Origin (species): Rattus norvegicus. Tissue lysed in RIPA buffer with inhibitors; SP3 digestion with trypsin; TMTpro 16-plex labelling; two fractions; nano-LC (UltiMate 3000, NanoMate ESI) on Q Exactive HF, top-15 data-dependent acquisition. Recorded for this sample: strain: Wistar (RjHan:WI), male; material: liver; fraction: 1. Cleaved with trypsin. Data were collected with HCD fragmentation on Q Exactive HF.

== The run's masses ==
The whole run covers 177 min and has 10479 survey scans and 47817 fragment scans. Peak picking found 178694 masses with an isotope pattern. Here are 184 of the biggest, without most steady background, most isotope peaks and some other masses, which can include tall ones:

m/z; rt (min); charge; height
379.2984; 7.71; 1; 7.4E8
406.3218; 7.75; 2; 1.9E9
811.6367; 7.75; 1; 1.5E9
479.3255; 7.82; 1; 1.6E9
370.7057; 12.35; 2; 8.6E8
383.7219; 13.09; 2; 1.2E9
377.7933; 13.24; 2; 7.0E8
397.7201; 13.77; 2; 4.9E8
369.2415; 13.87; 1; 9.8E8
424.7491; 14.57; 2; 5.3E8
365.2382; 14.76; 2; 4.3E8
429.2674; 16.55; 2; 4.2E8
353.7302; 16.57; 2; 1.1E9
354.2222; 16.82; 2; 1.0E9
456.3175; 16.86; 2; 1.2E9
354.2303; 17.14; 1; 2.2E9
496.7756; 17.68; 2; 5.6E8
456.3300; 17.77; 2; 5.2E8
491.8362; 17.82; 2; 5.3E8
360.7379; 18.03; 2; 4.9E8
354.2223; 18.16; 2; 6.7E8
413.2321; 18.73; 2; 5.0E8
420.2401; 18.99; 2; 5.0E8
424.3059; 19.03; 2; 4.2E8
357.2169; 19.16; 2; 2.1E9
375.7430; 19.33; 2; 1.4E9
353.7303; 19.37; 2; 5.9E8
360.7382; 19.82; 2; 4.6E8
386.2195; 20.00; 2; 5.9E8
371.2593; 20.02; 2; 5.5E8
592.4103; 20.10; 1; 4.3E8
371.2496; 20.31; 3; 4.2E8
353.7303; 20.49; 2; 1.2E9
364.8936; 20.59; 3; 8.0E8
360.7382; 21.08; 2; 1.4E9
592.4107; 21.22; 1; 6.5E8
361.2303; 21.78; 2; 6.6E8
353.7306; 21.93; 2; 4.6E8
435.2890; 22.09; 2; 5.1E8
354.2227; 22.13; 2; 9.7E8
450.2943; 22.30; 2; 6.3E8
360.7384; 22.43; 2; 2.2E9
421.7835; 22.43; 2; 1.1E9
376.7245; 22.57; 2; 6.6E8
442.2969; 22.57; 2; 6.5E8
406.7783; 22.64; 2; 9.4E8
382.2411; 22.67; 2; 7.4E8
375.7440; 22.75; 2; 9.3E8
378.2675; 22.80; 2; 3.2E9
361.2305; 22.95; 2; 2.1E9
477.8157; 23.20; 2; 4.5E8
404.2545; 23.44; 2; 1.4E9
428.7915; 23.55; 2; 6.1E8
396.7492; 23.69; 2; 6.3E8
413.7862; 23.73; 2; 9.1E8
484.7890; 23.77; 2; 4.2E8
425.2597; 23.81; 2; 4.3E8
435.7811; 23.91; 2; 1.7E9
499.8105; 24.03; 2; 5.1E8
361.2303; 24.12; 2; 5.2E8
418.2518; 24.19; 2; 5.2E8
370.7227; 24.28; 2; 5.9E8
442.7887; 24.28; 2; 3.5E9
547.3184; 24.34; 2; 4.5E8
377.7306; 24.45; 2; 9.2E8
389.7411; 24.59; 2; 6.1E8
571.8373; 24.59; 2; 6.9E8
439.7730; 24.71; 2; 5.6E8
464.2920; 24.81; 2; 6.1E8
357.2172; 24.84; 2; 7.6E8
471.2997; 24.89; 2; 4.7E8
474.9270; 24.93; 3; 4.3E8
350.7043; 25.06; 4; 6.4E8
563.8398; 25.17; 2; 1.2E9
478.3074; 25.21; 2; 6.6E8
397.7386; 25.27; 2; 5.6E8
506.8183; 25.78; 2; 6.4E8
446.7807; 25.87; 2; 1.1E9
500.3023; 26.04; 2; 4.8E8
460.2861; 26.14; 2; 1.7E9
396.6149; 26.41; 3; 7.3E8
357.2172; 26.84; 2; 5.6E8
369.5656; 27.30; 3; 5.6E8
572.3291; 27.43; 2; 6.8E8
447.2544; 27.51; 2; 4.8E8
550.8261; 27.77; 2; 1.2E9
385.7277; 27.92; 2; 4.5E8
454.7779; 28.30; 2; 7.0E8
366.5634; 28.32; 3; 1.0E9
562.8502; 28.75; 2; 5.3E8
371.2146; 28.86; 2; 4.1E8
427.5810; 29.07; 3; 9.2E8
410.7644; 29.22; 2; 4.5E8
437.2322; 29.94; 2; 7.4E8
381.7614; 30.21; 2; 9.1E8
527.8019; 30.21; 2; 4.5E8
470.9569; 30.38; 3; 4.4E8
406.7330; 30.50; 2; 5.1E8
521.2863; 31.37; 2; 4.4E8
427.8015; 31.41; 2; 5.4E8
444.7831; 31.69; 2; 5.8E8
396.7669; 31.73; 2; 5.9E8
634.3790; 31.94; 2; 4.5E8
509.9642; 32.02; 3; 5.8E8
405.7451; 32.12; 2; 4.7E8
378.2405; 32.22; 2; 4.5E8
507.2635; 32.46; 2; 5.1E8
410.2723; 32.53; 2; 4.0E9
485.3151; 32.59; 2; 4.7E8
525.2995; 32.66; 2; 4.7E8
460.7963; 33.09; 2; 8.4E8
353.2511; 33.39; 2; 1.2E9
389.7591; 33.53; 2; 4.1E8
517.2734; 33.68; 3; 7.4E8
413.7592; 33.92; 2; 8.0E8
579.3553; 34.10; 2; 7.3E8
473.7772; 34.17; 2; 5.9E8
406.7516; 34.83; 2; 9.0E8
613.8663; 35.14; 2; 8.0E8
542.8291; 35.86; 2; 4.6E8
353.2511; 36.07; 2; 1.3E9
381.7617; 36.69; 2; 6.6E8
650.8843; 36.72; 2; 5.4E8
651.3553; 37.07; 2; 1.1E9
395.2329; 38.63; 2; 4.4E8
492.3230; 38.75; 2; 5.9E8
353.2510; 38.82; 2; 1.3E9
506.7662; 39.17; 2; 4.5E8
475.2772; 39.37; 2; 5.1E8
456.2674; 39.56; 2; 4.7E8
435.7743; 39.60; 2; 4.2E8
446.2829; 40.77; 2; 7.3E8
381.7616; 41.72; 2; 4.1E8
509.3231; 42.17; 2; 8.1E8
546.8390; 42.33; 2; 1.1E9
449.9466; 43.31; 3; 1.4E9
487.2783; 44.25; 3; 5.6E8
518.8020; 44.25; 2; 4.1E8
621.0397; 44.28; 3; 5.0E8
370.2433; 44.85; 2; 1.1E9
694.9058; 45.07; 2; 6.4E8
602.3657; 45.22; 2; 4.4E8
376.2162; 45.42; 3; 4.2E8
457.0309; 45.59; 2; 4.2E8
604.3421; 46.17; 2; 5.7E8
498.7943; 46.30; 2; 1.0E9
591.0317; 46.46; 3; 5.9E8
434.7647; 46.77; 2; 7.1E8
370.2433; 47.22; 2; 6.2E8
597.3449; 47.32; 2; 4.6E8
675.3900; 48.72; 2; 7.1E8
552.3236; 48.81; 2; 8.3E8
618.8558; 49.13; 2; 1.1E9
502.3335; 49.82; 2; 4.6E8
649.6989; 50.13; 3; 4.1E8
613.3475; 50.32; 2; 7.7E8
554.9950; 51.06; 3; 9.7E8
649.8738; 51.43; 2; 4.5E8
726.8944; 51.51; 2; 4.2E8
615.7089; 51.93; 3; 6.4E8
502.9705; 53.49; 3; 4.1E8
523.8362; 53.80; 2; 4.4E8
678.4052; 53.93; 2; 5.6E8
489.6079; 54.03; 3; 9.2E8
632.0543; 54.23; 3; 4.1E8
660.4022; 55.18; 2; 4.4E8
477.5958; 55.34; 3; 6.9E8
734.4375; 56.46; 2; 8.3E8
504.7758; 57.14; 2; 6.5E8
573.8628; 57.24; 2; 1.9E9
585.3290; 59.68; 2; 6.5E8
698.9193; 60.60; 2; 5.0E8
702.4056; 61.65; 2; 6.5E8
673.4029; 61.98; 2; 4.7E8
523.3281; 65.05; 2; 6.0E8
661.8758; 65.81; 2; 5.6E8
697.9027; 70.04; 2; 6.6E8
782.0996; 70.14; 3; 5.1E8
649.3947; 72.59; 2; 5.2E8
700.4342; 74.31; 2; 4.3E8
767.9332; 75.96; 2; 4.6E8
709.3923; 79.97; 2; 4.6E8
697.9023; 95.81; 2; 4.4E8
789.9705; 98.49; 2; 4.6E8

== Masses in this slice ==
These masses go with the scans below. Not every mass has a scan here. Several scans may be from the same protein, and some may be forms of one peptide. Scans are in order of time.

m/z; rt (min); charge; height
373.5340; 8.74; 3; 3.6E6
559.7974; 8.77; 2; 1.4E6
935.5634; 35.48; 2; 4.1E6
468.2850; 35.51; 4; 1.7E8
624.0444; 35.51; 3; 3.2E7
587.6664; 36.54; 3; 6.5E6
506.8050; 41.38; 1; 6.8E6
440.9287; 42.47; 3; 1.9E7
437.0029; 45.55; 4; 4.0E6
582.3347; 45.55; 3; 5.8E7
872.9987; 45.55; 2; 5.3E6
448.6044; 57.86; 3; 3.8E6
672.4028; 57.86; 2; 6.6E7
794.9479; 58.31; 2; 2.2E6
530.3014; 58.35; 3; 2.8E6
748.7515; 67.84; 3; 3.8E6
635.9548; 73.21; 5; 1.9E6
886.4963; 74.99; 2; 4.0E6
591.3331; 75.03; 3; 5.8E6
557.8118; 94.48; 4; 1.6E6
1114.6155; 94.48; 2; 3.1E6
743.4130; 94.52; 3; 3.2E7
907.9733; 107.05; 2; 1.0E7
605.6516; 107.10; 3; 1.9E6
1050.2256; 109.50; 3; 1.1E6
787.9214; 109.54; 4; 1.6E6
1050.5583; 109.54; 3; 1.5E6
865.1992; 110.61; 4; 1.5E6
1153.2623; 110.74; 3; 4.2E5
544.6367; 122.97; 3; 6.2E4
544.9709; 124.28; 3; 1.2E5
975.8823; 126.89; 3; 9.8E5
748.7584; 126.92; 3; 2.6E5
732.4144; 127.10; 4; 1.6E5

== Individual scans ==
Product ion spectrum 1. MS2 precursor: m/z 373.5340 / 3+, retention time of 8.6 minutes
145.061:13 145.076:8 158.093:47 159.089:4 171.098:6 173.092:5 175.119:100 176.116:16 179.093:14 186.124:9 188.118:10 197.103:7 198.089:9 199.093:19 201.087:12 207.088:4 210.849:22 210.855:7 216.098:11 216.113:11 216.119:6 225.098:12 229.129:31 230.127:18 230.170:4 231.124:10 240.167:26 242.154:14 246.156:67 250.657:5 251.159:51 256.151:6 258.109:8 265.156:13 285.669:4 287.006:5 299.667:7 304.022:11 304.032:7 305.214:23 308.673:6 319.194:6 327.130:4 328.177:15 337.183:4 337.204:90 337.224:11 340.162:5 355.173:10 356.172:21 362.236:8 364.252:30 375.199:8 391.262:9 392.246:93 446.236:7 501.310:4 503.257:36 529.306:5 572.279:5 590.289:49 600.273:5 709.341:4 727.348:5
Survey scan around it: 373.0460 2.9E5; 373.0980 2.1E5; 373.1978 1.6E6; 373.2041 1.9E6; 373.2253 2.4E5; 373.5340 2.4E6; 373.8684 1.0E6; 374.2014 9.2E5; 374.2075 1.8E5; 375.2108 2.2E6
First choice: (tmtpro)-SHSGAEAR (confidence 99%)
From: Long-chain specific acyl-CoA dehydrogenase, mitochondrial (Acadl, P15650)
Matched peaks: 145.061 internal SG; 158.093 y1-NH3; 173.092 internal AE-CO; 175.119 y1; 197.103 internal HS-CO; 198.089 internal SGA-H2O; 201.087 internal AE; 207.088 internal HS-H2O; 216.098 internal SGA; 225.098 internal HS; 229.129 y2-NH3; 246.156 y2; 256.151 b2-H2O^2; 258.109 internal GAE; 265.156 b2^2; 299.667 b3-H2O^2; 305.214 intact tag; 308.673 b3^2; 328.177 b4-H2O^2; 337.183 b4^2; 355.173 y7-H2O^2; 364.252 a1; 375.199 y3; 392.246 b1; 446.236 y4; 501.310 a2; 503.257 y5; 529.306 b2; 572.279 y6-H2O; 590.289 y6; 709.341 y7-H2O; 727.348 y7

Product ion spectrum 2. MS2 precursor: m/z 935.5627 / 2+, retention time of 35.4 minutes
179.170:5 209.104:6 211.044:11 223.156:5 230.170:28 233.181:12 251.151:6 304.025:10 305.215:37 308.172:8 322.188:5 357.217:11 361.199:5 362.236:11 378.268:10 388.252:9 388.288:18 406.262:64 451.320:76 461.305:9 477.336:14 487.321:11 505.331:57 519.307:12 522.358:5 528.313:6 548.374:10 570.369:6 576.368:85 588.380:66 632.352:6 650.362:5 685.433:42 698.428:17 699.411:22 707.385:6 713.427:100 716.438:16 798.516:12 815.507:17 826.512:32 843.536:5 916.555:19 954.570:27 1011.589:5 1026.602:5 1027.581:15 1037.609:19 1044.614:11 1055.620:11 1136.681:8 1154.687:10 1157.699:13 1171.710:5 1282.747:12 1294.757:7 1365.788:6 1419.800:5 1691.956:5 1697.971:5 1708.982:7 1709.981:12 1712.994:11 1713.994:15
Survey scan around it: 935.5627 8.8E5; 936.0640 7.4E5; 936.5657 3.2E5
First choice: (tmtpro)-TVAHIQTVQHK(tmtpro) (confidence 99%)
From: Long-chain specific acyl-CoA dehydrogenase, mitochondrial (Acadl, P15650)
Matched peaks: 209.104 internal AH; 223.156 internal HI-CO; 251.151 internal HI; 305.215 intact tag; 308.172 internal VAH; 322.188 internal AHI; 378.268 a1; 406.262 b1; 451.320 y1; 477.336 a2; 487.321 b2-H2O; 505.331 b2; 519.307 b7-H2O^2; 528.313 b7^2; 548.374 a3; 570.369 y2-H2O; 576.368 b3; 588.380 y2; 685.433 a4; 698.428 y3-H2O; 699.411 y3-NH3; 713.427 b4; 716.438 y3; 798.516 a5; 815.507 y4; 826.512 b5; 916.555 y5; 954.570 b6; 1026.602 y6-H2O; 1027.581 y6-NH3; 1037.609 b7-H2O; 1044.614 y6; 1055.620 b7; 1136.681 b8-H2O; 1154.687 b8; 1157.699 y7; 1282.747 b9; 1294.757 y8; 1365.788 y9; 1419.800 b10

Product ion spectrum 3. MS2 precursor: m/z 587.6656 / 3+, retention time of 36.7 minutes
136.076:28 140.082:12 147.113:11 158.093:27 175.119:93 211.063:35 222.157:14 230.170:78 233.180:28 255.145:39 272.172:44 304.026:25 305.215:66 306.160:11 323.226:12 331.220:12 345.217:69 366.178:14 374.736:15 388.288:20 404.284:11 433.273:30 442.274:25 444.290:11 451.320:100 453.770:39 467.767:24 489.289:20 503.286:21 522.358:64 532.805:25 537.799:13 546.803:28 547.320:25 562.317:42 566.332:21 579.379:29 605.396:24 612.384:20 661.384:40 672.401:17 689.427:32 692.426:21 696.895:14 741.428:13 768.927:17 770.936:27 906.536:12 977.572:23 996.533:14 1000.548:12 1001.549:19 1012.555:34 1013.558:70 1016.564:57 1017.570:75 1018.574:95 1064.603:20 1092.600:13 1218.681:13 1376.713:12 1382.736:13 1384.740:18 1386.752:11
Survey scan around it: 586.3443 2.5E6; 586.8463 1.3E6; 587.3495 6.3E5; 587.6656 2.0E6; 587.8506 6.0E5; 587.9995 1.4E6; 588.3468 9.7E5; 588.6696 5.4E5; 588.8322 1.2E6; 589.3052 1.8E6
First choice: (tmtpro)-RLDSASASM(ox)AK(tmtpro) (confidence 99%)
From: Long-chain specific acyl-CoA dehydrogenase, mitochondrial (Acadl, P15650)
Matched peaks: 305.215 intact tag; 345.217 b3^2; 451.320 y1; 467.767 b6^2; 503.286 b7^2; 522.358 y2; 537.799 b8-H2O^2; 546.803 b8^2; 566.332 parent-CH4SO^3; 605.396 y3-CH4SO; 672.401 b3-NH3; 689.427 b3; 692.426 y4-CH4SO; 1064.603 a8; 1092.600 b8

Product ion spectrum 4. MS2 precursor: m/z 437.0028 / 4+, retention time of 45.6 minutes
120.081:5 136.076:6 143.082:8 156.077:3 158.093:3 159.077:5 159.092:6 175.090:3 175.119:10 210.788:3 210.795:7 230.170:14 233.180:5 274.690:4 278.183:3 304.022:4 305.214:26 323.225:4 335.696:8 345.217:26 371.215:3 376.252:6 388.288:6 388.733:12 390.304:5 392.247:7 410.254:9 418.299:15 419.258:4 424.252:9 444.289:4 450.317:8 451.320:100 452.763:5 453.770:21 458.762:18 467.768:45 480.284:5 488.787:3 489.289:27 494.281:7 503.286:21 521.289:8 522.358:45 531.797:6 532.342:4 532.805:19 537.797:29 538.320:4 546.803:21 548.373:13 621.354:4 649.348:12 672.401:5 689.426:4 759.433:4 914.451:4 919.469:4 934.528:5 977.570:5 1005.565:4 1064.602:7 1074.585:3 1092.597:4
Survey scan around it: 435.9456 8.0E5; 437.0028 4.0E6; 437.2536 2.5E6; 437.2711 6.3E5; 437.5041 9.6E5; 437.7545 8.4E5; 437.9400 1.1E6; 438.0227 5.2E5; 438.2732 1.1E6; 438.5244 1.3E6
Against scan 3, this peptide measures about 15.99 Da lighter. The peaks in common include that scan's b3, b3^2, b6^2, b7^2, b8, b8^2, y1 and y2.
First choice: (tmtpro)-RLDSASASMAK(tmtpro) (confidence 99%)
From: Long-chain specific acyl-CoA dehydrogenase, mitochondrial (Acadl, P15650)
Matched peaks: 159.077 internal SA; 305.214 intact tag; 345.217 b3^2; 388.733 b4^2; 424.252 b5^2; 451.320 y1; 458.762 b6-H2O^2; 467.768 b6^2; 494.281 b7-H2O^2; 503.286 b7^2; 522.358 y2; 537.797 b8-H2O^2; 546.803 b8^2; 672.401 b3-NH3; 689.426 b3; 759.433 b4-NH3; 934.528 b6; 977.570 a7; 1005.565 b7; 1064.602 a8; 1074.585 b8-H2O; 1092.597 b8

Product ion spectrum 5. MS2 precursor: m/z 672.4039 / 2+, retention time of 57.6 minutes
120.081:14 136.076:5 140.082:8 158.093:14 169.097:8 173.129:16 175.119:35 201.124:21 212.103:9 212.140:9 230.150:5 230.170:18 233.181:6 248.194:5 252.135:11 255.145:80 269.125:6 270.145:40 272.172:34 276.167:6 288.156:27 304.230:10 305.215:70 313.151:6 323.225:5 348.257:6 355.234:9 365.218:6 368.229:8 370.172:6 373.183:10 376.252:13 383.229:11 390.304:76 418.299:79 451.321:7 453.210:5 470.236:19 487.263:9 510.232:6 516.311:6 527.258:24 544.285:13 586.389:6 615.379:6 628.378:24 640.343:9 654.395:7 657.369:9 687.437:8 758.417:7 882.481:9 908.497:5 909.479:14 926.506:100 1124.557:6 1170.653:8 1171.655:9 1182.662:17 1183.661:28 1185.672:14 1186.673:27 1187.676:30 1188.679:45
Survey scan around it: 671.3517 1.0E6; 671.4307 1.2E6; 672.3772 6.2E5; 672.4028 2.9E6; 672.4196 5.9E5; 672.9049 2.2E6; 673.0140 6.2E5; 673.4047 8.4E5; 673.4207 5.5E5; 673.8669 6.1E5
First choice: (tmtpro)-IPATLGPNTR (confidence 99%)
From: UDP-glucuronosyltransferase 2B37 (Ugt2b37, P19488)
Matched peaks: 158.093 y1-NH3; 175.119 y1; 252.135 internal PAT-H2O; 269.125 internal GPN; 270.145 internal PAT; 276.167 y2; 305.215 intact tag; 313.151 internal PNT; 370.172 internal GPNT; 373.183 y3-NH3; 383.229 internal PATL; 390.304 a1; 418.299 b1; 470.236 y4-NH3; 487.263 y4; 527.258 y5-NH3; 544.285 y5; 586.389 b3; 640.343 y6-NH3; 657.369 y6; 687.437 b4; 758.417 y7; 908.497 y9-H2O; 909.479 y9-NH3; 926.506 y9

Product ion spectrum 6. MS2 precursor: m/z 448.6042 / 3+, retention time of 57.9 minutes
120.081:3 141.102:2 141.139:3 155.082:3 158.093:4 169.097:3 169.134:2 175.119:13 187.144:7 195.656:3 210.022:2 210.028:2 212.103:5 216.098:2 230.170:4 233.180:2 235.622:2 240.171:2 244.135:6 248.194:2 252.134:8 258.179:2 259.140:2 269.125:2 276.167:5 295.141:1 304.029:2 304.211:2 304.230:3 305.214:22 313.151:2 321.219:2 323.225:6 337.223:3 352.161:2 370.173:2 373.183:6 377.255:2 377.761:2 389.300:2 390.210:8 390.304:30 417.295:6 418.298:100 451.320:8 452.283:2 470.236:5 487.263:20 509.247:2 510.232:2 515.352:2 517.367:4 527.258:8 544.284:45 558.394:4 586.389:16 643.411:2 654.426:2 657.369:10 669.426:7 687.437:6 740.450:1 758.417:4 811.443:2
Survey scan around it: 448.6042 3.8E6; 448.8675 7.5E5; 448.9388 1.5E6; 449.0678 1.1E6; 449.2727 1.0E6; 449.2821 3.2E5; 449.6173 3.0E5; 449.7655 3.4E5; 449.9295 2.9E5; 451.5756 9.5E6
Same neutral mass as scan 5, in a different charge state and at about the same time. The peaks in common include that scan's b3, b4, y1, y2, y4, y5, y6 and y7.
First choice: (tmtpro)-IPATLGPNTR (confidence 99%)
From: UDP-glucuronosyltransferase 2B37 (Ugt2b37, P19488)
Matched peaks: 141.102 internal PA-CO; 155.082 internal GP; 158.093 y1-NH3; 169.097 internal PA; 175.119 y1; 212.103 internal PN; 216.098 internal NT; 235.622 y4-NH3^2; 244.135 y4^2; 259.140 y2-NH3; 269.125 internal GPN; 276.167 y2; 295.141 internal PNT-H2O; 305.214 intact tag; 313.151 internal PNT; 370.173 internal GPNT; 373.183 y3-NH3; 390.210 y3; 390.304 a1; 418.298 b1; 470.236 y4-NH3; 487.263 y4; 515.352 b2; 527.258 y5-NH3; 544.284 y5; 558.394 a3; 586.389 b3; 657.369 y6; 669.426 b4-H2O; 687.437 b4; 758.417 y7; 811.443 y8-H2O

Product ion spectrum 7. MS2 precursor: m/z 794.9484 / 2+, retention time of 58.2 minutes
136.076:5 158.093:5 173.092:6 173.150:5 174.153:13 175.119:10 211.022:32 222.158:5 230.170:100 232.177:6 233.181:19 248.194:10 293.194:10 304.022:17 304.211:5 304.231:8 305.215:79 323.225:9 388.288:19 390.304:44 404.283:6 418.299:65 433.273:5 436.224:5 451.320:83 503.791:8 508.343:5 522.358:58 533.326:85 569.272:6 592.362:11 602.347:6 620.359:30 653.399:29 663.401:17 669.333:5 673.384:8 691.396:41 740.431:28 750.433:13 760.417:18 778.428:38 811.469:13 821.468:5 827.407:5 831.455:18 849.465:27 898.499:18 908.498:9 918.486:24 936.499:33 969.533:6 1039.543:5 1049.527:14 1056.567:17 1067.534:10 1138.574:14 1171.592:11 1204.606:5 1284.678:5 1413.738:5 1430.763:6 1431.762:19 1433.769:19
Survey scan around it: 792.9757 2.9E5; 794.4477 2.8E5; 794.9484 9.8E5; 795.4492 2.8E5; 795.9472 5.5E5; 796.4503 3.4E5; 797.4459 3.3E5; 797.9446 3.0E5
Against scan 4, this peptide measures about 156.10 Da lighter. The peaks in common include scan 4's y1 and y2. Shifted by that mass: scan 4's b3 to 533.326 (b2 here), b6 to 778.428 (b5 here), b7 to 849.465 (b6 here), b8 to 936.499 (b7 here).
First choice: (tmtpro)-LDSASASMAK(tmtpro) (confidence 99%)
From: Long-chain specific acyl-CoA dehydrogenase, mitochondrial (Acadl, P15650)
Matched peaks: 305.215 intact tag; 390.304 a1; 418.299 b1; 451.320 y1; 522.358 y2; 533.326 b2; 592.362 a3; 602.347 b3-H2O; 620.359 b3; 653.399 y3; 663.401 a4; 673.384 b4-H2O; 691.396 b4; 740.431 y4; 750.433 a5; 760.417 b5-H2O; 778.428 b5; 811.469 y5; 821.468 a6; 831.455 b6-H2O; 849.465 b6; 898.499 y6; 908.498 a7; 918.486 b7-H2O; 936.499 b7; 969.533 y7; 1039.543 y8-NH3; 1049.527 b8-H2O; 1056.567 y8; 1067.534 b8; 1138.574 b9; 1171.592 y9

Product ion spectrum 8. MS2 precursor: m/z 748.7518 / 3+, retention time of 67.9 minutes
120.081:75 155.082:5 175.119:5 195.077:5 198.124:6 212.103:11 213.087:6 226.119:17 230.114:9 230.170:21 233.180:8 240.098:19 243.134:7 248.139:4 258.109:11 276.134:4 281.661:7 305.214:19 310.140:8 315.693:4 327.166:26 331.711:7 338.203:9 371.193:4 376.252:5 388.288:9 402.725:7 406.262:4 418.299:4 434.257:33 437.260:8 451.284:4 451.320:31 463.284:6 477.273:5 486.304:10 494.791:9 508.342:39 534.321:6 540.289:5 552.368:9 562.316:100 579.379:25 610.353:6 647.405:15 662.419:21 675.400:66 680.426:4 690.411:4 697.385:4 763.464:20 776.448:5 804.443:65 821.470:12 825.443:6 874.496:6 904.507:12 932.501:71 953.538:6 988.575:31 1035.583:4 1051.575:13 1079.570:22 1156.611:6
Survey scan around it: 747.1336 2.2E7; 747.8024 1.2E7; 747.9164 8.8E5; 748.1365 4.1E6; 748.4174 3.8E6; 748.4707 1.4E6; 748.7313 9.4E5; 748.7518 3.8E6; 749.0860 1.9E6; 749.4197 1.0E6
First choice: (tmtpro)-EQIEQFIPQM(ox)TAGK(tmtpro) (confidence 90%)
From: Long-chain specific acyl-CoA dehydrogenase, mitochondrial (Acadl, P15650)
Matched peaks: 120.081 imm(F); 198.124 internal PQ-CO; 212.103 internal TAG-H2O; 226.119 internal PQ; 230.114 internal TAG; 240.098 internal EQ-H2O; 243.134 internal IE; 248.139 internal QF-CO; 258.109 internal EQ; 276.134 internal QF; 305.214 intact tag; 331.711 y4-H2O^2; 371.193 internal QIE; 406.262 a1; 434.257 b1; 451.320 y1; 508.342 y2; 534.321 a2; 562.316 b2; 579.379 y3; 647.405 a3; 662.419 y4-H2O; 675.400 b3; 680.426 y4; 763.464 y5-CH4SO; 776.448 a4; 804.443 b4; 904.507 a5; 932.501 b5; 988.575 y7-CH4SO; 1051.575 a6; 1079.570 b6

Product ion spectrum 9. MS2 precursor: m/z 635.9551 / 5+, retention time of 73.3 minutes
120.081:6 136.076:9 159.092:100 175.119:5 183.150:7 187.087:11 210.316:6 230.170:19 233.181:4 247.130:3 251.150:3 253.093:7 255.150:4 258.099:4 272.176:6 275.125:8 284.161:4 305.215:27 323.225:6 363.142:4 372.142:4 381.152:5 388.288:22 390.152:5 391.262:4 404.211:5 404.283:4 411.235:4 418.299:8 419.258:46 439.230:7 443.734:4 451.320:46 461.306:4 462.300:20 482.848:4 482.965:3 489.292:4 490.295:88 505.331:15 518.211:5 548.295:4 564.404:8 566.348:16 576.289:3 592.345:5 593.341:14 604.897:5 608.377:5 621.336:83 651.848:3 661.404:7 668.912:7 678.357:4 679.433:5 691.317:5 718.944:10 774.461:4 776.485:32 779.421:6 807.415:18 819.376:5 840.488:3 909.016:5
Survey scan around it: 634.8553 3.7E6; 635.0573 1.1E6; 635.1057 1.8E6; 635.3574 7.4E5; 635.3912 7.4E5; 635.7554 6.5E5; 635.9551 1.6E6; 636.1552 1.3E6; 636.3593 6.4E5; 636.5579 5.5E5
First choice: (tmtpro)-NAMWLSTIHHDQPMK(tmtpro)PLDK(tmtpro) isolated at M+1 (confidence 99%)
From: UDP-glucuronosyltransferase 2B37 (Ugt2b37, P19488)
Matched peaks: 159.092 imm(W); 247.130 internal HH-CO; 251.150 internal IH; 253.093 internal HD; 275.125 internal HH; 305.215 intact tag; 381.152 internal HDQ; 390.152 internal HHD; 391.262 a1; 419.258 b1; 439.230 internal STIH; 451.320 y1; 462.300 a2; 490.295 b2; 518.211 internal HHDQ; 566.348 y2; 593.341 a3; 604.897 y5^2; 621.336 b3; 661.404 internal PMK(tmtpro); 679.433 y3; 718.944 y7^2; 774.461 y8-NH3^2; 776.485 y4; 779.421 a4; 807.415 b4; 840.488 y9^2; 909.016 y10^2

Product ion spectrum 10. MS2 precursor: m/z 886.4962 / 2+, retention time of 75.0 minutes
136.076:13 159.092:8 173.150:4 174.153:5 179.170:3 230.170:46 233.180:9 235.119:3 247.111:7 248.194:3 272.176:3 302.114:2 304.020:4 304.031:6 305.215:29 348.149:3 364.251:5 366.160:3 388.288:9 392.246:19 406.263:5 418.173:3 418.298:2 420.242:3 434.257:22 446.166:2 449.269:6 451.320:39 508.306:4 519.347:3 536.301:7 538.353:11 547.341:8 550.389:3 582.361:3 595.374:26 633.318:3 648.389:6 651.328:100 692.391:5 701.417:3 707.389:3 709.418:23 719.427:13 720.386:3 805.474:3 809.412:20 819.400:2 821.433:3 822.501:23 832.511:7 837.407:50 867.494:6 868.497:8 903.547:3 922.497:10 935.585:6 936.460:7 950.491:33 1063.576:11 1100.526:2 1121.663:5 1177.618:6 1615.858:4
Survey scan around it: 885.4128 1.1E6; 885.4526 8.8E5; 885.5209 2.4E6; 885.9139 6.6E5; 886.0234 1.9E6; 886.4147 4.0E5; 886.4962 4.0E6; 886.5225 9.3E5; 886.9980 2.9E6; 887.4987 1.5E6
First choice: (tmtpro)-SGSDWILNGSK(tmtpro) (confidence 99%)
From: Long-chain specific acyl-CoA dehydrogenase, mitochondrial (Acadl, P15650)
Matched peaks: 159.092 imm(W); 302.114 internal DW; 305.215 intact tag; 364.251 a1; 392.246 b1; 446.166 internal GSDW; 449.269 b2; 451.320 y1; 508.306 a3; 536.301 b3; 538.353 y2; 595.374 y3; 633.318 b4-H2O; 651.328 b4; 692.391 y4-NH3; 709.418 y4; 805.474 y5-NH3; 809.412 a5; 819.400 b5-H2O; 822.501 y5; 837.407 b5; 922.497 a6; 935.585 y6; 950.491 b6; 1063.576 b7; 1121.663 y7; 1177.618 b8

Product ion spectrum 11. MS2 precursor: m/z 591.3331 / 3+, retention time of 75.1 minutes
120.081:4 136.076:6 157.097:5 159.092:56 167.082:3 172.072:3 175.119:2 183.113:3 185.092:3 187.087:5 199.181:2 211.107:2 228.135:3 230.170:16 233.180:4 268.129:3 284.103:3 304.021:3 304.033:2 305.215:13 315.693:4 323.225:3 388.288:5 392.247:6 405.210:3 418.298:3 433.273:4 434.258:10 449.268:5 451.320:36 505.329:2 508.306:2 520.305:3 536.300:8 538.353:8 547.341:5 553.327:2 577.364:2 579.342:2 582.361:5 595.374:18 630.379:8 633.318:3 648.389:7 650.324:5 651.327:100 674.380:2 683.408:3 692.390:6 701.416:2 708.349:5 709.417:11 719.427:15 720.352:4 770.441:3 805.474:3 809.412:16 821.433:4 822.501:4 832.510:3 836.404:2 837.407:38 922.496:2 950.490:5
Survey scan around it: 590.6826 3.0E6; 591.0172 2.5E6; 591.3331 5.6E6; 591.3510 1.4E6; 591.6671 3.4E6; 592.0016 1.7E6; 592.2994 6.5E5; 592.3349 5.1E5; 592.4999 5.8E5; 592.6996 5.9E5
Same neutral mass as scan 10, at another charge and at about the same time. Shared peaks include scan 10's b4, b5, b6, y1, y2, y3, y4 and y5.
First choice: (tmtpro)-SGSDWILNGSK(tmtpro) (confidence 99%)
From: Long-chain specific acyl-CoA dehydrogenase, mitochondrial (Acadl, P15650)
Matched peaks: 159.092 imm(W); 172.072 internal NG; 228.135 internal LN; 305.215 intact tag; 392.247 b1; 449.268 b2; 451.320 y1; 508.306 a3; 536.300 b3; 538.353 y2; 577.364 y3-H2O; 595.374 y3; 633.318 b4-H2O; 651.327 b4; 692.390 y4-NH3; 709.417 y4; 805.474 y5-NH3; 809.412 a5; 822.501 y5; 837.407 b5; 922.496 a6; 950.490 b6

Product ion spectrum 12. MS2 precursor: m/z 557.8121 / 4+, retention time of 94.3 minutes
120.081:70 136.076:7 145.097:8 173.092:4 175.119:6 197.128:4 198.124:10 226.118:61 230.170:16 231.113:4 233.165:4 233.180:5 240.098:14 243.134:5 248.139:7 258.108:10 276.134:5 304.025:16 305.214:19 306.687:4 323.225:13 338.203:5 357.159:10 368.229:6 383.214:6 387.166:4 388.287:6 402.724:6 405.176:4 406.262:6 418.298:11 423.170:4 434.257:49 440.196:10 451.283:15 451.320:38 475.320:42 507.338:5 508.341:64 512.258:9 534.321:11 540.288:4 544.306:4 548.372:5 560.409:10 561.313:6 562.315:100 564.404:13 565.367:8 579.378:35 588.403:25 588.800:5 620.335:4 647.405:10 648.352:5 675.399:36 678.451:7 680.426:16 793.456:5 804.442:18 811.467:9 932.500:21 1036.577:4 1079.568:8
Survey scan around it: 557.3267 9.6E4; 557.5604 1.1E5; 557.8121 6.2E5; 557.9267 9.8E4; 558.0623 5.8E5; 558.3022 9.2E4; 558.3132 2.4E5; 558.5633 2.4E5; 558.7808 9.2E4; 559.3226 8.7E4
Relative to scan 8, the neutral mass is about 16.01 Da lighter. The peaks in common include scan 8's b3, b4, b5, b6, y1, y2, y3 and y4.
First choice: (tmtpro)-EQIEQFIPQMTAGK(tmtpro) (confidence 99%)
From: Long-chain specific acyl-CoA dehydrogenase, mitochondrial (Acadl, P15650)
Matched peaks: 120.081 imm(F); 145.097 internal TA-CO; 173.092 internal TA; 198.124 internal PQ-CO; 226.118 internal PQ; 240.098 internal EQ-H2O; 243.134 internal IE; 248.139 internal QF-CO; 258.108 internal EQ; 276.134 internal QF; 305.214 intact tag; 357.159 internal PQM; 387.166 internal EQF-H2O; 405.176 internal EQF; 406.262 a1; 434.257 b1; 451.320 y1; 508.341 y2; 534.321 a2; 544.306 b2-H2O; 562.315 b2; 579.378 y3; 647.405 a3; 675.399 b3; 680.426 y4; 793.456 y5-H2O; 804.442 b4; 811.467 y5; 932.500 b5; 1036.577 y7; 1079.568 b6

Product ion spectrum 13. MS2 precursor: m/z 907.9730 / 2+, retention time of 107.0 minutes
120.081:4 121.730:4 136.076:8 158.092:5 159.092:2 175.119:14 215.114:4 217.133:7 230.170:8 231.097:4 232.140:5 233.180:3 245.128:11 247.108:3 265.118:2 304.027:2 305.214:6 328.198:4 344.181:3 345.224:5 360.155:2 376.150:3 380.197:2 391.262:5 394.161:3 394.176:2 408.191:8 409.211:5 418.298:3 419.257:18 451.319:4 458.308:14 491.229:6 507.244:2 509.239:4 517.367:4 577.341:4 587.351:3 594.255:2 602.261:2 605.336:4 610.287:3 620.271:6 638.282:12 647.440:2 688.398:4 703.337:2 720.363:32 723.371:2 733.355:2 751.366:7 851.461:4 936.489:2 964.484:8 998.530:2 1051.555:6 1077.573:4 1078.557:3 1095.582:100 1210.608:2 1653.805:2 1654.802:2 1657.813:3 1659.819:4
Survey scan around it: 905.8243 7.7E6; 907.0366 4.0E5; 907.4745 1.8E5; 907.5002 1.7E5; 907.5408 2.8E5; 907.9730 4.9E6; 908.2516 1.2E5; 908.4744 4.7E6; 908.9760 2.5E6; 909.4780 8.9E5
First choice: (tmtpro)-NWDPFYTEILGR (confidence 99%)
From: UDP-glucuronosyltransferase 2B37 (Ugt2b37, P19488)
Matched peaks: 120.081 imm(F); 136.076 imm(Y); 158.092 y1-NH3; 159.092 imm(W); 175.119 y1; 215.114 y2-NH3; 217.133 internal PF-CO; 231.097 internal TE; 232.140 y2; 245.128 internal PF; 247.108 internal YT-H2O; 265.118 internal YT; 305.214 intact tag; 328.198 y3-NH3; 344.181 internal TEI; 345.224 y3; 360.155 internal DPF; 376.150 internal YTE-H2O; 391.262 a1; 394.161 internal YTE; 408.191 internal PFY; 419.257 b1; 458.308 y4; 507.244 internal YTEI; 509.239 internal PFYT; 577.341 a2; 587.351 y5; 605.336 b2; 638.282 internal PFYTE; 688.398 y6; 703.337 b3-NH3; 720.363 b3; 751.366 internal PFYTEI; 851.461 y7; 936.489 a5; 964.484 b5; 998.530 y8; 1077.573 y9-H2O; 1078.557 y9-NH3; 1095.582 y9; 1210.608 y10

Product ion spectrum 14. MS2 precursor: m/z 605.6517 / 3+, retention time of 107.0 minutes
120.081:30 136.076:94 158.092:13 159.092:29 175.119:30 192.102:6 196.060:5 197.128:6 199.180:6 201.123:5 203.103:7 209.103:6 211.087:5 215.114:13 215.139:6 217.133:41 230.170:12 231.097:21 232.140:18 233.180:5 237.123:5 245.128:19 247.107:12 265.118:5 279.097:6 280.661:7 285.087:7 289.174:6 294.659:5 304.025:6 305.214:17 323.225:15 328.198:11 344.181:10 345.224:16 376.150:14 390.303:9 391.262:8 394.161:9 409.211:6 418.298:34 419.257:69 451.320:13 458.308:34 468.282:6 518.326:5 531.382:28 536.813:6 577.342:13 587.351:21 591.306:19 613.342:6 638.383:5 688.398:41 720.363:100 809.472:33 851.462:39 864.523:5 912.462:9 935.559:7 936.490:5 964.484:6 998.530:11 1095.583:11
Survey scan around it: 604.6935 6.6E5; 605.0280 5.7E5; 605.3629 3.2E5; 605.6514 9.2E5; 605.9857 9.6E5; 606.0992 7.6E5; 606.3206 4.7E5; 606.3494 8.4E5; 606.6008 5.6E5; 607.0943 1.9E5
Same neutral mass as scan 13, in a different charge state and at about the same time. Recurring here: that scan's y2, y3, y4, y5, y6, y7, y8 and y9.
First choice: (tmtpro)-NWDPFYTEILGR (confidence 99%)
From: UDP-glucuronosyltransferase 2B37 (Ugt2b37, P19488)
Matched peaks: 120.081 imm(F); 136.076 imm(Y); 158.092 y1-NH3; 159.092 imm(W); 175.119 y1; 203.103 internal TE-CO; 215.114 y2-NH3; 217.133 internal PF-CO; 231.097 internal TE; 232.140 y2; 237.123 internal YT-CO; 245.128 internal PF; 247.107 internal YT-H2O; 265.118 internal YT; 305.214 intact tag; 328.198 y3-NH3; 344.181 internal TEI; 345.224 y3; 376.150 internal YTE-H2O; 391.262 a1; 394.161 internal YTE; 419.257 b1; 458.308 y4; 577.342 a2; 587.351 y5; 688.398 y6; 720.363 b3; 851.462 y7; 936.490 a5; 964.484 b5; 998.530 y8; 1095.583 y9

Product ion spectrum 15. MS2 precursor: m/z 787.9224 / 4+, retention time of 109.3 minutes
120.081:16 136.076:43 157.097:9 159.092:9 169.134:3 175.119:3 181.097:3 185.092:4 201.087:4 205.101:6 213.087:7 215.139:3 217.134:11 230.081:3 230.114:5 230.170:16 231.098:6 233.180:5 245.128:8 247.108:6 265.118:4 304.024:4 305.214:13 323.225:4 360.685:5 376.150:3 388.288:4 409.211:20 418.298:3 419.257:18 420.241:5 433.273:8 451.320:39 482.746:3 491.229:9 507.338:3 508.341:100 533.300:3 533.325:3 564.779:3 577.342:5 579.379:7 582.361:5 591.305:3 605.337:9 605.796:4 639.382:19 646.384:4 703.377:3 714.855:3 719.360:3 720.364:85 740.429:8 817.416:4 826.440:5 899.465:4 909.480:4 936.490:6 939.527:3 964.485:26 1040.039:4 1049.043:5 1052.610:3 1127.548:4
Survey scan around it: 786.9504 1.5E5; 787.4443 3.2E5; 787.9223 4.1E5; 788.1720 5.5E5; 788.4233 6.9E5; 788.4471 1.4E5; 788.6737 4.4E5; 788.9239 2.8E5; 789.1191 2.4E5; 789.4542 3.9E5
Relative to scan 14, this peptide measures about 1333.73 Da heavier. Recurring here: scan 14's b1, b3 and b5.
First choice: (tmtpro)-NWDPFYTEILGRPTTLAETMGK(tmtpro) (confidence 90%)
From: UDP-glucuronosyltransferase 2B37 (Ugt2b37, P19488)
Matched peaks: 120.081 imm(F); 136.076 imm(Y); 159.092 imm(W); 185.092 internal DP-CO; 201.087 internal AE; 213.087 internal DP; 215.139 internal TL; 217.134 internal PF-CO; 231.098 internal TE; 245.128 internal PF; 247.108 internal YT-H2O; 265.118 internal YT; 305.214 intact tag; 419.257 b1; 451.320 y1; 508.341 y2; 577.342 a2; 605.337 b2; 639.382 y3; 720.364 b3; 740.429 y4; 817.416 b4; 936.490 a5; 964.485 b5; 1040.039 b15-NH3^2; 1127.548 b6

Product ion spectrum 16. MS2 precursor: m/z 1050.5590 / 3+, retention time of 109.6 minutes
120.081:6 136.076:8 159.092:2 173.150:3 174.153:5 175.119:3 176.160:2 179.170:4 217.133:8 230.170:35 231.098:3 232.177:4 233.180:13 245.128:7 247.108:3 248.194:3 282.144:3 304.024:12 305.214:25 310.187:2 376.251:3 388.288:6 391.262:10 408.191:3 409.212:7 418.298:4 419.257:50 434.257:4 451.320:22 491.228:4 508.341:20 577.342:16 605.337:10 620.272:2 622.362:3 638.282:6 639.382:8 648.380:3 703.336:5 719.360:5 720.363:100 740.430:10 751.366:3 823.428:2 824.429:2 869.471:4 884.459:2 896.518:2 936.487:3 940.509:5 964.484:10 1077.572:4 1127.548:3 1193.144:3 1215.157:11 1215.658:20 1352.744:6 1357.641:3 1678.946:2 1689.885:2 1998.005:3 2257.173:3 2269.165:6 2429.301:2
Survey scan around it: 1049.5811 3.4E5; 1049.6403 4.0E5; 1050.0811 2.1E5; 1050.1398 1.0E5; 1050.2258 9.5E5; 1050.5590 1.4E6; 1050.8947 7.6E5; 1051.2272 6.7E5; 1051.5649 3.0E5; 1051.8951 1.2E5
First choice: (tmtpro)-NWDPFYTEILGRPTTLAETMGK(tmtpro) isolated at M+1 (confidence 99%)
From: UDP-glucuronosyltransferase 2B37 (Ugt2b37, P19488)
Matched peaks: 120.081 imm(F); 136.076 imm(Y); 159.092 imm(W); 217.133 internal PF-CO; 231.098 internal TE; 245.128 internal PF; 305.214 intact tag; 391.262 a1; 408.191 internal PFY; 419.257 b1; 451.320 y1; 508.341 y2; 577.342 a2; 605.337 b2; 638.282 internal PFYTE; 639.382 y3; 703.336 b3-NH3; 720.363 b3; 740.430 y4; 751.366 internal PFYTEI; 869.471 y5; 896.518 y14^2; 936.487 a5; 940.509 y6; 964.484 b5; 1127.548 b6; 1215.157 y19^2; 1215.658 y19^2+i; 1352.744 y10; 1357.641 b8; 1678.946 y13; 2429.301 y19

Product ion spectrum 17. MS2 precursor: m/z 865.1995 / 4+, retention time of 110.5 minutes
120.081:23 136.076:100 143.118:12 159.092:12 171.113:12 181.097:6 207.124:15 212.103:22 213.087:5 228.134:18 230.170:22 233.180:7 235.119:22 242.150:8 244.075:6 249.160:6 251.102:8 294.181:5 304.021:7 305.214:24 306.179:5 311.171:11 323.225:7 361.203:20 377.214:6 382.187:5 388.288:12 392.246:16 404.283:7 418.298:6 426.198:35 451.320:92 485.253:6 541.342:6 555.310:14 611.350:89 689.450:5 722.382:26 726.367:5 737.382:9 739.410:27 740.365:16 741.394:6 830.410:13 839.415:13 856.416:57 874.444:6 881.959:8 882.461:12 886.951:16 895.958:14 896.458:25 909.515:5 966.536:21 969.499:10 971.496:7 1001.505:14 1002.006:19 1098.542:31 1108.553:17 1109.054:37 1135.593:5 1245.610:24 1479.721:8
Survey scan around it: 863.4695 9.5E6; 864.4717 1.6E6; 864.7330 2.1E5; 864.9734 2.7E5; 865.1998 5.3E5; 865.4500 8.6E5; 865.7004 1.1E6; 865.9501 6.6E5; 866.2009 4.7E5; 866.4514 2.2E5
First choice: (tmtpro)-SYWDLEFPHPTLPNVDYIGGLQC(cam)K(tmtpro) (confidence 99%)
From: UDP-glucuronosyltransferase 2B37 (Ugt2b37, P19488)
Matched peaks: 120.081 imm(F); 136.076 imm(Y); 143.118 internal IG-CO; 159.092 imm(W); 171.113 internal IG; 207.124 internal PH-CO; 212.103 internal PN; 228.134 internal IGG; 235.119 internal PH; 242.150 internal LQ; 305.214 intact tag; 306.179 y2^2; 311.171 internal PNV; 382.187 internal FPH; 392.246 b1; 426.198 internal PNVD; 451.320 y1; 555.310 b2; 611.350 y2; 722.382 y3-NH3; 739.410 y3; 740.365 b9^2; 741.394 b3; 830.410 b11-H2O^2; 839.415 b11^2; 856.416 b4; 882.461 y13-NH3^2; 886.951 b12-H2O^2; 895.958 b12^2; 896.458 b12^2+i; 909.515 y5; 966.536 y6; 969.499 b5; 1001.505 b14^2; 1002.006 b14^2+i; 1098.542 b6; 1108.553 b16^2; 1109.054 b16^2+i; 1245.610 b7; 1479.721 b9

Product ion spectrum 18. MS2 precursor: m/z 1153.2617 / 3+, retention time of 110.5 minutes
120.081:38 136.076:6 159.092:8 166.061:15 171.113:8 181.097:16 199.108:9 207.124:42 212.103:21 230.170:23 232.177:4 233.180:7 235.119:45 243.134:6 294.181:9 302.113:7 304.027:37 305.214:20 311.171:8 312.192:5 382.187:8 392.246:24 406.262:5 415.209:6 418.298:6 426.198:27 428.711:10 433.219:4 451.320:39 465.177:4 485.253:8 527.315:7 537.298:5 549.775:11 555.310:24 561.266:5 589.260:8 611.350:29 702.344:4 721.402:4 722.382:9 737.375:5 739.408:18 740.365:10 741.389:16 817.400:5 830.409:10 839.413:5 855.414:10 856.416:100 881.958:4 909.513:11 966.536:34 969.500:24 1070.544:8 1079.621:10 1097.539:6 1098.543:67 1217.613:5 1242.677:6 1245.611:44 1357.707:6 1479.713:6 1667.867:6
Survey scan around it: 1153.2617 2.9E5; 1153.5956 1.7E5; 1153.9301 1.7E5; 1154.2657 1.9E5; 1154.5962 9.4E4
The same neutral mass as scan 17, in a different charge state and at about the same time. The peaks in common include scan 17's b9, b9^2, b11^2, y1, y2, y3, y5 and y6.
First choice: (tmtpro)-SYWDLEFPHPTLPNVDYIGGLQC(cam)K(tmtpro) (confidence 99%)
From: UDP-glucuronosyltransferase 2B37 (Ugt2b37, P19488)
Matched peaks: 120.081 imm(F); 136.076 imm(Y); 159.092 imm(W); 171.113 internal IG; 181.097 internal PT-H2O; 199.108 internal PT; 207.124 internal PH-CO; 212.103 internal PN; 235.119 internal PH; 243.134 internal LE; 294.181 internal PTL-H2O; 302.113 internal WD; 305.214 intact tag; 311.171 internal PNV; 312.192 internal PTL; 382.187 internal FPH; 392.246 b1; 426.198 internal PNVD; 433.219 internal PHPT; 451.320 y1; 465.177 internal YWD; 527.315 a2; 537.298 b2-H2O; 555.310 b2; 589.260 internal PNVDY; 611.350 y2; 702.344 internal PNVDYI; 721.402 y3-H2O; 722.382 y3-NH3; 739.408 y3; 740.365 b9^2; 741.389 b3; 830.409 b11-H2O^2; 839.413 b11^2; 856.416 b4; 909.513 y5; 966.536 y6; 969.500 b5; 1070.544 a6; 1079.621 y7; 1098.543 b6; 1217.613 a7; 1242.677 y8; 1245.611 b7; 1357.707 y9; 1479.713 b9; 1667.867 y12

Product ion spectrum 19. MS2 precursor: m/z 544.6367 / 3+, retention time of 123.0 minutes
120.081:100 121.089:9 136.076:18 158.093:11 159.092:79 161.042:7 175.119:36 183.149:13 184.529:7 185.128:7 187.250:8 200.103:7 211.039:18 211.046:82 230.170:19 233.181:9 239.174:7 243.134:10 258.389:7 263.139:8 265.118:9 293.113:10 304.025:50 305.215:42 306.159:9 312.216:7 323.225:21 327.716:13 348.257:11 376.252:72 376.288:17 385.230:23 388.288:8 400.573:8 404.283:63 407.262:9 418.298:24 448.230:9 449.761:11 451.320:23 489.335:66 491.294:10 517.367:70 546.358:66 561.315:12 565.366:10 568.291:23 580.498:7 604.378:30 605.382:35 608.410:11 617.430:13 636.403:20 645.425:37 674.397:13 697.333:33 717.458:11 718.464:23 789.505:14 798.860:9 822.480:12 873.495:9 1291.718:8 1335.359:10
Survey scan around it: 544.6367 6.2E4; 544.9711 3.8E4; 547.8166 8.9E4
First choice: (tmtpro)-AIFWIEYVMR (confidence 99%)
From: UDP-glucuronosyltransferase 2B37 (Ugt2b37, P19488)
Matched peaks: 120.081 imm(F); 136.076 imm(Y); 158.093 y1-NH3; 159.092 imm(W); 175.119 y1; 305.215 intact tag; 306.159 y2; 348.257 a1; 376.252 b1; 489.335 b2; 568.291 y4; 608.410 a3; 636.403 b3; 697.333 y5; 822.480 b4

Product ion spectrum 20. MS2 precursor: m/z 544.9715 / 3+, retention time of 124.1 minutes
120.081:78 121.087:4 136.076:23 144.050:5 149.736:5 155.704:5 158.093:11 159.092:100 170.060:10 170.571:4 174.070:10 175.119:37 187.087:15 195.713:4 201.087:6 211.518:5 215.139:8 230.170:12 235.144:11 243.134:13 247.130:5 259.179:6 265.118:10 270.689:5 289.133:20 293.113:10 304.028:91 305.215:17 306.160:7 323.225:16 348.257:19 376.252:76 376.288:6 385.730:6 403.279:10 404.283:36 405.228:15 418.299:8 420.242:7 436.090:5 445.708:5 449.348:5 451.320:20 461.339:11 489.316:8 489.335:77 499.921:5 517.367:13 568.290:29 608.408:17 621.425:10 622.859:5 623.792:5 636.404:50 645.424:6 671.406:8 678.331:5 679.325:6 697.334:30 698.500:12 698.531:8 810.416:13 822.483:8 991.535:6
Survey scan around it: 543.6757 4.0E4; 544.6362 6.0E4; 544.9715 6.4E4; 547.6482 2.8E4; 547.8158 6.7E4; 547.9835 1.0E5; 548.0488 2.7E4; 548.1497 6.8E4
First choice: (tmtpro)-AIFWIEYVMR isolated at M+1 (confidence 99%)
From: UDP-glucuronosyltransferase 2B37 (Ugt2b37, P19488)
Matched peaks: 120.081 imm(F); 136.076 imm(Y); 158.093 y1-NH3; 159.092 imm(W); 175.119 y1; 215.139 internal IE-CO; 243.134 internal IE; 265.118 internal EY-CO; 289.133 y2-NH3; 293.113 internal EY; 305.215 intact tag; 306.160 y2; 348.257 a1; 376.252 b1; 405.228 y3; 461.339 a2; 489.335 b2; 568.290 y4; 608.408 a3; 636.404 b3; 679.325 y5-H2O; 697.334 y5; 810.416 y6; 822.483 b4

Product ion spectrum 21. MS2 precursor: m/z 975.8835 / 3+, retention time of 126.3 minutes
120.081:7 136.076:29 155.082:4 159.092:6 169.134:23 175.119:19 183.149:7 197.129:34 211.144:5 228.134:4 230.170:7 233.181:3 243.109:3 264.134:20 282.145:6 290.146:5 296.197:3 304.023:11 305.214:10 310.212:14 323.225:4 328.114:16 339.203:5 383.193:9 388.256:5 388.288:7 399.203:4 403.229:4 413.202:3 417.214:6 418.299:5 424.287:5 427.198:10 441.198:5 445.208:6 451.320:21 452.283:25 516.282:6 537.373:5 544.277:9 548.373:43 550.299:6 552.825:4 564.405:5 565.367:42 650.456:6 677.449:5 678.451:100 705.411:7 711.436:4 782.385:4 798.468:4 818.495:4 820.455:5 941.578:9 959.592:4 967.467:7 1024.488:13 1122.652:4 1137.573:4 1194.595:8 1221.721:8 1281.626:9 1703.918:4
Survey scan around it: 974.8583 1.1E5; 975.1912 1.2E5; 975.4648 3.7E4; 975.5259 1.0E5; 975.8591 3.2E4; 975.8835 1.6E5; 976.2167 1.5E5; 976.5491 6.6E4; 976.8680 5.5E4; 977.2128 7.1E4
First choice: (tmtpro)-FILPPSYVPVILSGLGGQMTFIDR isolated at M+1 (confidence 99%)
From: UDP-glucuronosyltransferase 2B37 (Ugt2b37, P19488)
Matched peaks: 120.081 imm(F); 136.076 imm(Y); 169.134 internal VP-CO; 175.119 y1; 183.149 internal LP-CO; 197.129 internal VP; 211.144 internal LP; 228.134 internal GLG; 243.109 internal GGQ; 264.134 internal PPS-H2O; 282.145 internal PPS; 290.146 y2; 296.197 internal VPV; 305.214 intact tag; 310.212 internal PVI; 403.229 y3; 424.287 a1; 445.208 internal PPSY; 452.283 b1; 537.373 a2; 544.277 internal PPSYV; 550.299 y4; 565.367 b2; 650.456 a3; 678.451 b3; 782.385 y6; 941.578 b6-H2O; 959.592 b6; 967.467 y8; 1024.488 y9; 1122.652 b7; 1137.573 y10; 1194.595 y11; 1221.721 b8; 1281.626 y12; 1703.918 y16

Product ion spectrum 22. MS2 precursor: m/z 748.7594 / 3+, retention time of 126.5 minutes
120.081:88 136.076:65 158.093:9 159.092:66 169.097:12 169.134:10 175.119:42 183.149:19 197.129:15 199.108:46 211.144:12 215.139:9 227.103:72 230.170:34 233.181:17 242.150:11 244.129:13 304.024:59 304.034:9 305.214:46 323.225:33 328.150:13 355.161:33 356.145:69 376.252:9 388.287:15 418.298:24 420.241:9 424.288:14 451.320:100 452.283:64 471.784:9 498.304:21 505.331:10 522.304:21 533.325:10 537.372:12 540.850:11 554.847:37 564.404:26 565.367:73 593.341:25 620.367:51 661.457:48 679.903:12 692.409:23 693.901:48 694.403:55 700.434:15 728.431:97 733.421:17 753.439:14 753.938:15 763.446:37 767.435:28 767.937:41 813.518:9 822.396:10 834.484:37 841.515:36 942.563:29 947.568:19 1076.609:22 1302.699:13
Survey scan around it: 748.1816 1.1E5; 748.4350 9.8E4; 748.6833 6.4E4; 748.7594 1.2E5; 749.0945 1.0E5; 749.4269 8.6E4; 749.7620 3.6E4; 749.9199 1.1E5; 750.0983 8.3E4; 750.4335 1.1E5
First choice: (tmtpro)-FIYITPEELAAVASFIR (confidence 99%)
From: DDRGK domain-containing protein 1 (Ddrgk1, D3ZAS9)
Matched peaks: 120.081 imm(F); 136.076 imm(Y); 158.093 y1-NH3; 175.119 y1; 242.150 internal AAV; 305.214 intact tag; 328.150 internal TPE; 356.145 internal PEE; 424.288 a1; 452.283 b1; 522.304 y4; 537.372 a2; 565.367 b2; 593.341 y5; 692.409 y6; 700.434 a3; 728.431 b3; 763.446 y7; 813.518 a4; 834.484 y8; 841.515 b4; 942.563 b5; 947.568 y9; 1076.609 y10; 1302.699 y12

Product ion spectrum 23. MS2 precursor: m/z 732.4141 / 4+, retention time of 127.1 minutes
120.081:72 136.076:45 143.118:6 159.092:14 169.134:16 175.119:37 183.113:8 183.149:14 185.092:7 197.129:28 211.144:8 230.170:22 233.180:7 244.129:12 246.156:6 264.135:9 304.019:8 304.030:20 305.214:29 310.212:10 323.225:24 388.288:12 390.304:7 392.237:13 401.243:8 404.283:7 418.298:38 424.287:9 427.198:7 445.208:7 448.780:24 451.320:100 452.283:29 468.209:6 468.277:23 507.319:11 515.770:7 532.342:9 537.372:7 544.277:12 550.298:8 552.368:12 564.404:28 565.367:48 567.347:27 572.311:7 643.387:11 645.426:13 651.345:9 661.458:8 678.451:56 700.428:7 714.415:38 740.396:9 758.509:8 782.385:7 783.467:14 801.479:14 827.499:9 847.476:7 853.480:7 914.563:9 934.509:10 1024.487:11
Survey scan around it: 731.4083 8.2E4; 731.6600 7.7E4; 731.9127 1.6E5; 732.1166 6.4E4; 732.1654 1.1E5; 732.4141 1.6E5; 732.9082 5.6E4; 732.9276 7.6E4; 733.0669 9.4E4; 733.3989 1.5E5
First choice: (tmtpro)-FILPPSYVPVILSGLGGQMTFIDR isolated at M+2 (confidence 90%)
From: UDP-glucuronosyltransferase 2B37 (Ugt2b37, P19488)
Matched peaks: 120.081 imm(F); 136.076 imm(Y); 175.119 y1; 305.214 intact tag; 310.212 internal PVI; 424.287 a1; 445.208 internal PPSY; 452.283 b1; 537.372 a2; 544.277 internal PPSYV; 550.298 y4; 565.367 b2; 567.347 internal PVILSG; 651.345 y5; 678.451 b3; 782.385 y6; 1024.487 y9

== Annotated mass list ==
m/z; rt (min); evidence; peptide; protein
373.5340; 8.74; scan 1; (tmtpro)-SHSGAEAR; Acadl
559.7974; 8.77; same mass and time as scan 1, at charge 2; (tmtpro)-SHSGAEAR; Acadl
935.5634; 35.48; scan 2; (tmtpro)-TVAHIQTVQHK(tmtpro); Acadl
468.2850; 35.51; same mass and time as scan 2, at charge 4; (tmtpro)-TVAHIQTVQHK(tmtpro); Acadl
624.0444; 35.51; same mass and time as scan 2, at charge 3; (tmtpro)-TVAHIQTVQHK(tmtpro); Acadl
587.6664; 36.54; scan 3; (tmtpro)-RLDSASASM(ox)AK(tmtpro); Acadl
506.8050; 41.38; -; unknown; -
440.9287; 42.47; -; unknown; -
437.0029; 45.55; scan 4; (tmtpro)-RLDSASASMAK(tmtpro); Acadl
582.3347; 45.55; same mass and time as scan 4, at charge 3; (tmtpro)-RLDSASASMAK(tmtpro); Acadl
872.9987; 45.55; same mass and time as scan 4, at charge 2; (tmtpro)-RLDSASASMAK(tmtpro); Acadl
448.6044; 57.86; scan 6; (tmtpro)-IPATLGPNTR; Ugt2b37
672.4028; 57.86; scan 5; (tmtpro)-IPATLGPNTR; Ugt2b37
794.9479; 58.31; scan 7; (tmtpro)-LDSASASMAK(tmtpro); Acadl
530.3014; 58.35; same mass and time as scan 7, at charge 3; (tmtpro)-LDSASASMAK(tmtpro); Acadl
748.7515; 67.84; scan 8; (tmtpro)-EQIEQFIPQM(ox)TAGK(tmtpro); Acadl
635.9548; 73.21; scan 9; (tmtpro)-NAMWLSTIHHDQPMK(tmtpro)PLDK(tmtpro) isolated at M+1; Ugt2b37
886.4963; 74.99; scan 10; (tmtpro)-SGSDWILNGSK(tmtpro); Acadl
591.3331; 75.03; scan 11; (tmtpro)-SGSDWILNGSK(tmtpro); Acadl
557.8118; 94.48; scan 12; (tmtpro)-EQIEQFIPQMTAGK(tmtpro); Acadl
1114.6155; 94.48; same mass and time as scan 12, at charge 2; (tmtpro)-EQIEQFIPQMTAGK(tmtpro); Acadl
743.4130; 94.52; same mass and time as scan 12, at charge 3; (tmtpro)-EQIEQFIPQMTAGK(tmtpro); Acadl
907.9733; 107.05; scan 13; (tmtpro)-NWDPFYTEILGR; Ugt2b37
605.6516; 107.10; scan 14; (tmtpro)-NWDPFYTEILGR; Ugt2b37
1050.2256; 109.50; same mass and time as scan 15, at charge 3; (tmtpro)-NWDPFYTEILGRPTTLAETMGK(tmtpro); Ugt2b37
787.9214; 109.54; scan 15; (tmtpro)-NWDPFYTEILGRPTTLAETMGK(tmtpro); Ugt2b37
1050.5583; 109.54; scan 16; (tmtpro)-NWDPFYTEILGRPTTLAETMGK(tmtpro) isolated at M+1; Ugt2b37
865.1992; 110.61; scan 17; (tmtpro)-SYWDLEFPHPTLPNVDYIGGLQC(cam)K(tmtpro); Ugt2b37
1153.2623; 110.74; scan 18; (tmtpro)-SYWDLEFPHPTLPNVDYIGGLQC(cam)K(tmtpro); Ugt2b37
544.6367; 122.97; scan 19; (tmtpro)-AIFWIEYVMR; Ugt2b37
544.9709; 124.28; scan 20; (tmtpro)-AIFWIEYVMR isolated at M+1; Ugt2b37
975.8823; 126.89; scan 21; (tmtpro)-FILPPSYVPVILSGLGGQMTFIDR isolated at M+1; Ugt2b37
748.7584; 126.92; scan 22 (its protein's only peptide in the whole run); (tmtpro)-FIYITPEELAAVASFIR; Ddrgk1 (rests on one peptide)
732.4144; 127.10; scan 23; (tmtpro)-FILPPSYVPVILSGLGGQMTFIDR isolated at M+2; Ugt2b37

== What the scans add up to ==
- Scans 1, 2, 3, 4, 7, 8, 10, 11 and 12: 6 peptides of Long-chain specific acyl-CoA dehydrogenase, mitochondrial (Acadl, P15650). These scans cover residues 28-35, 152-165, 191-201, 323-333 and 359-369 of its 430 residues.
- Scans 5, 6, 9, 13, 14, 15, 16, 17, 18, 19, 20, 21 and 23: 7 peptides of UDP-glucuronosyltransferase 2B37 (Ugt2b37, P19488). These scans cover residues 188-211, 232-253, 261-284, 344-353 and 442-470 of its 530 residues.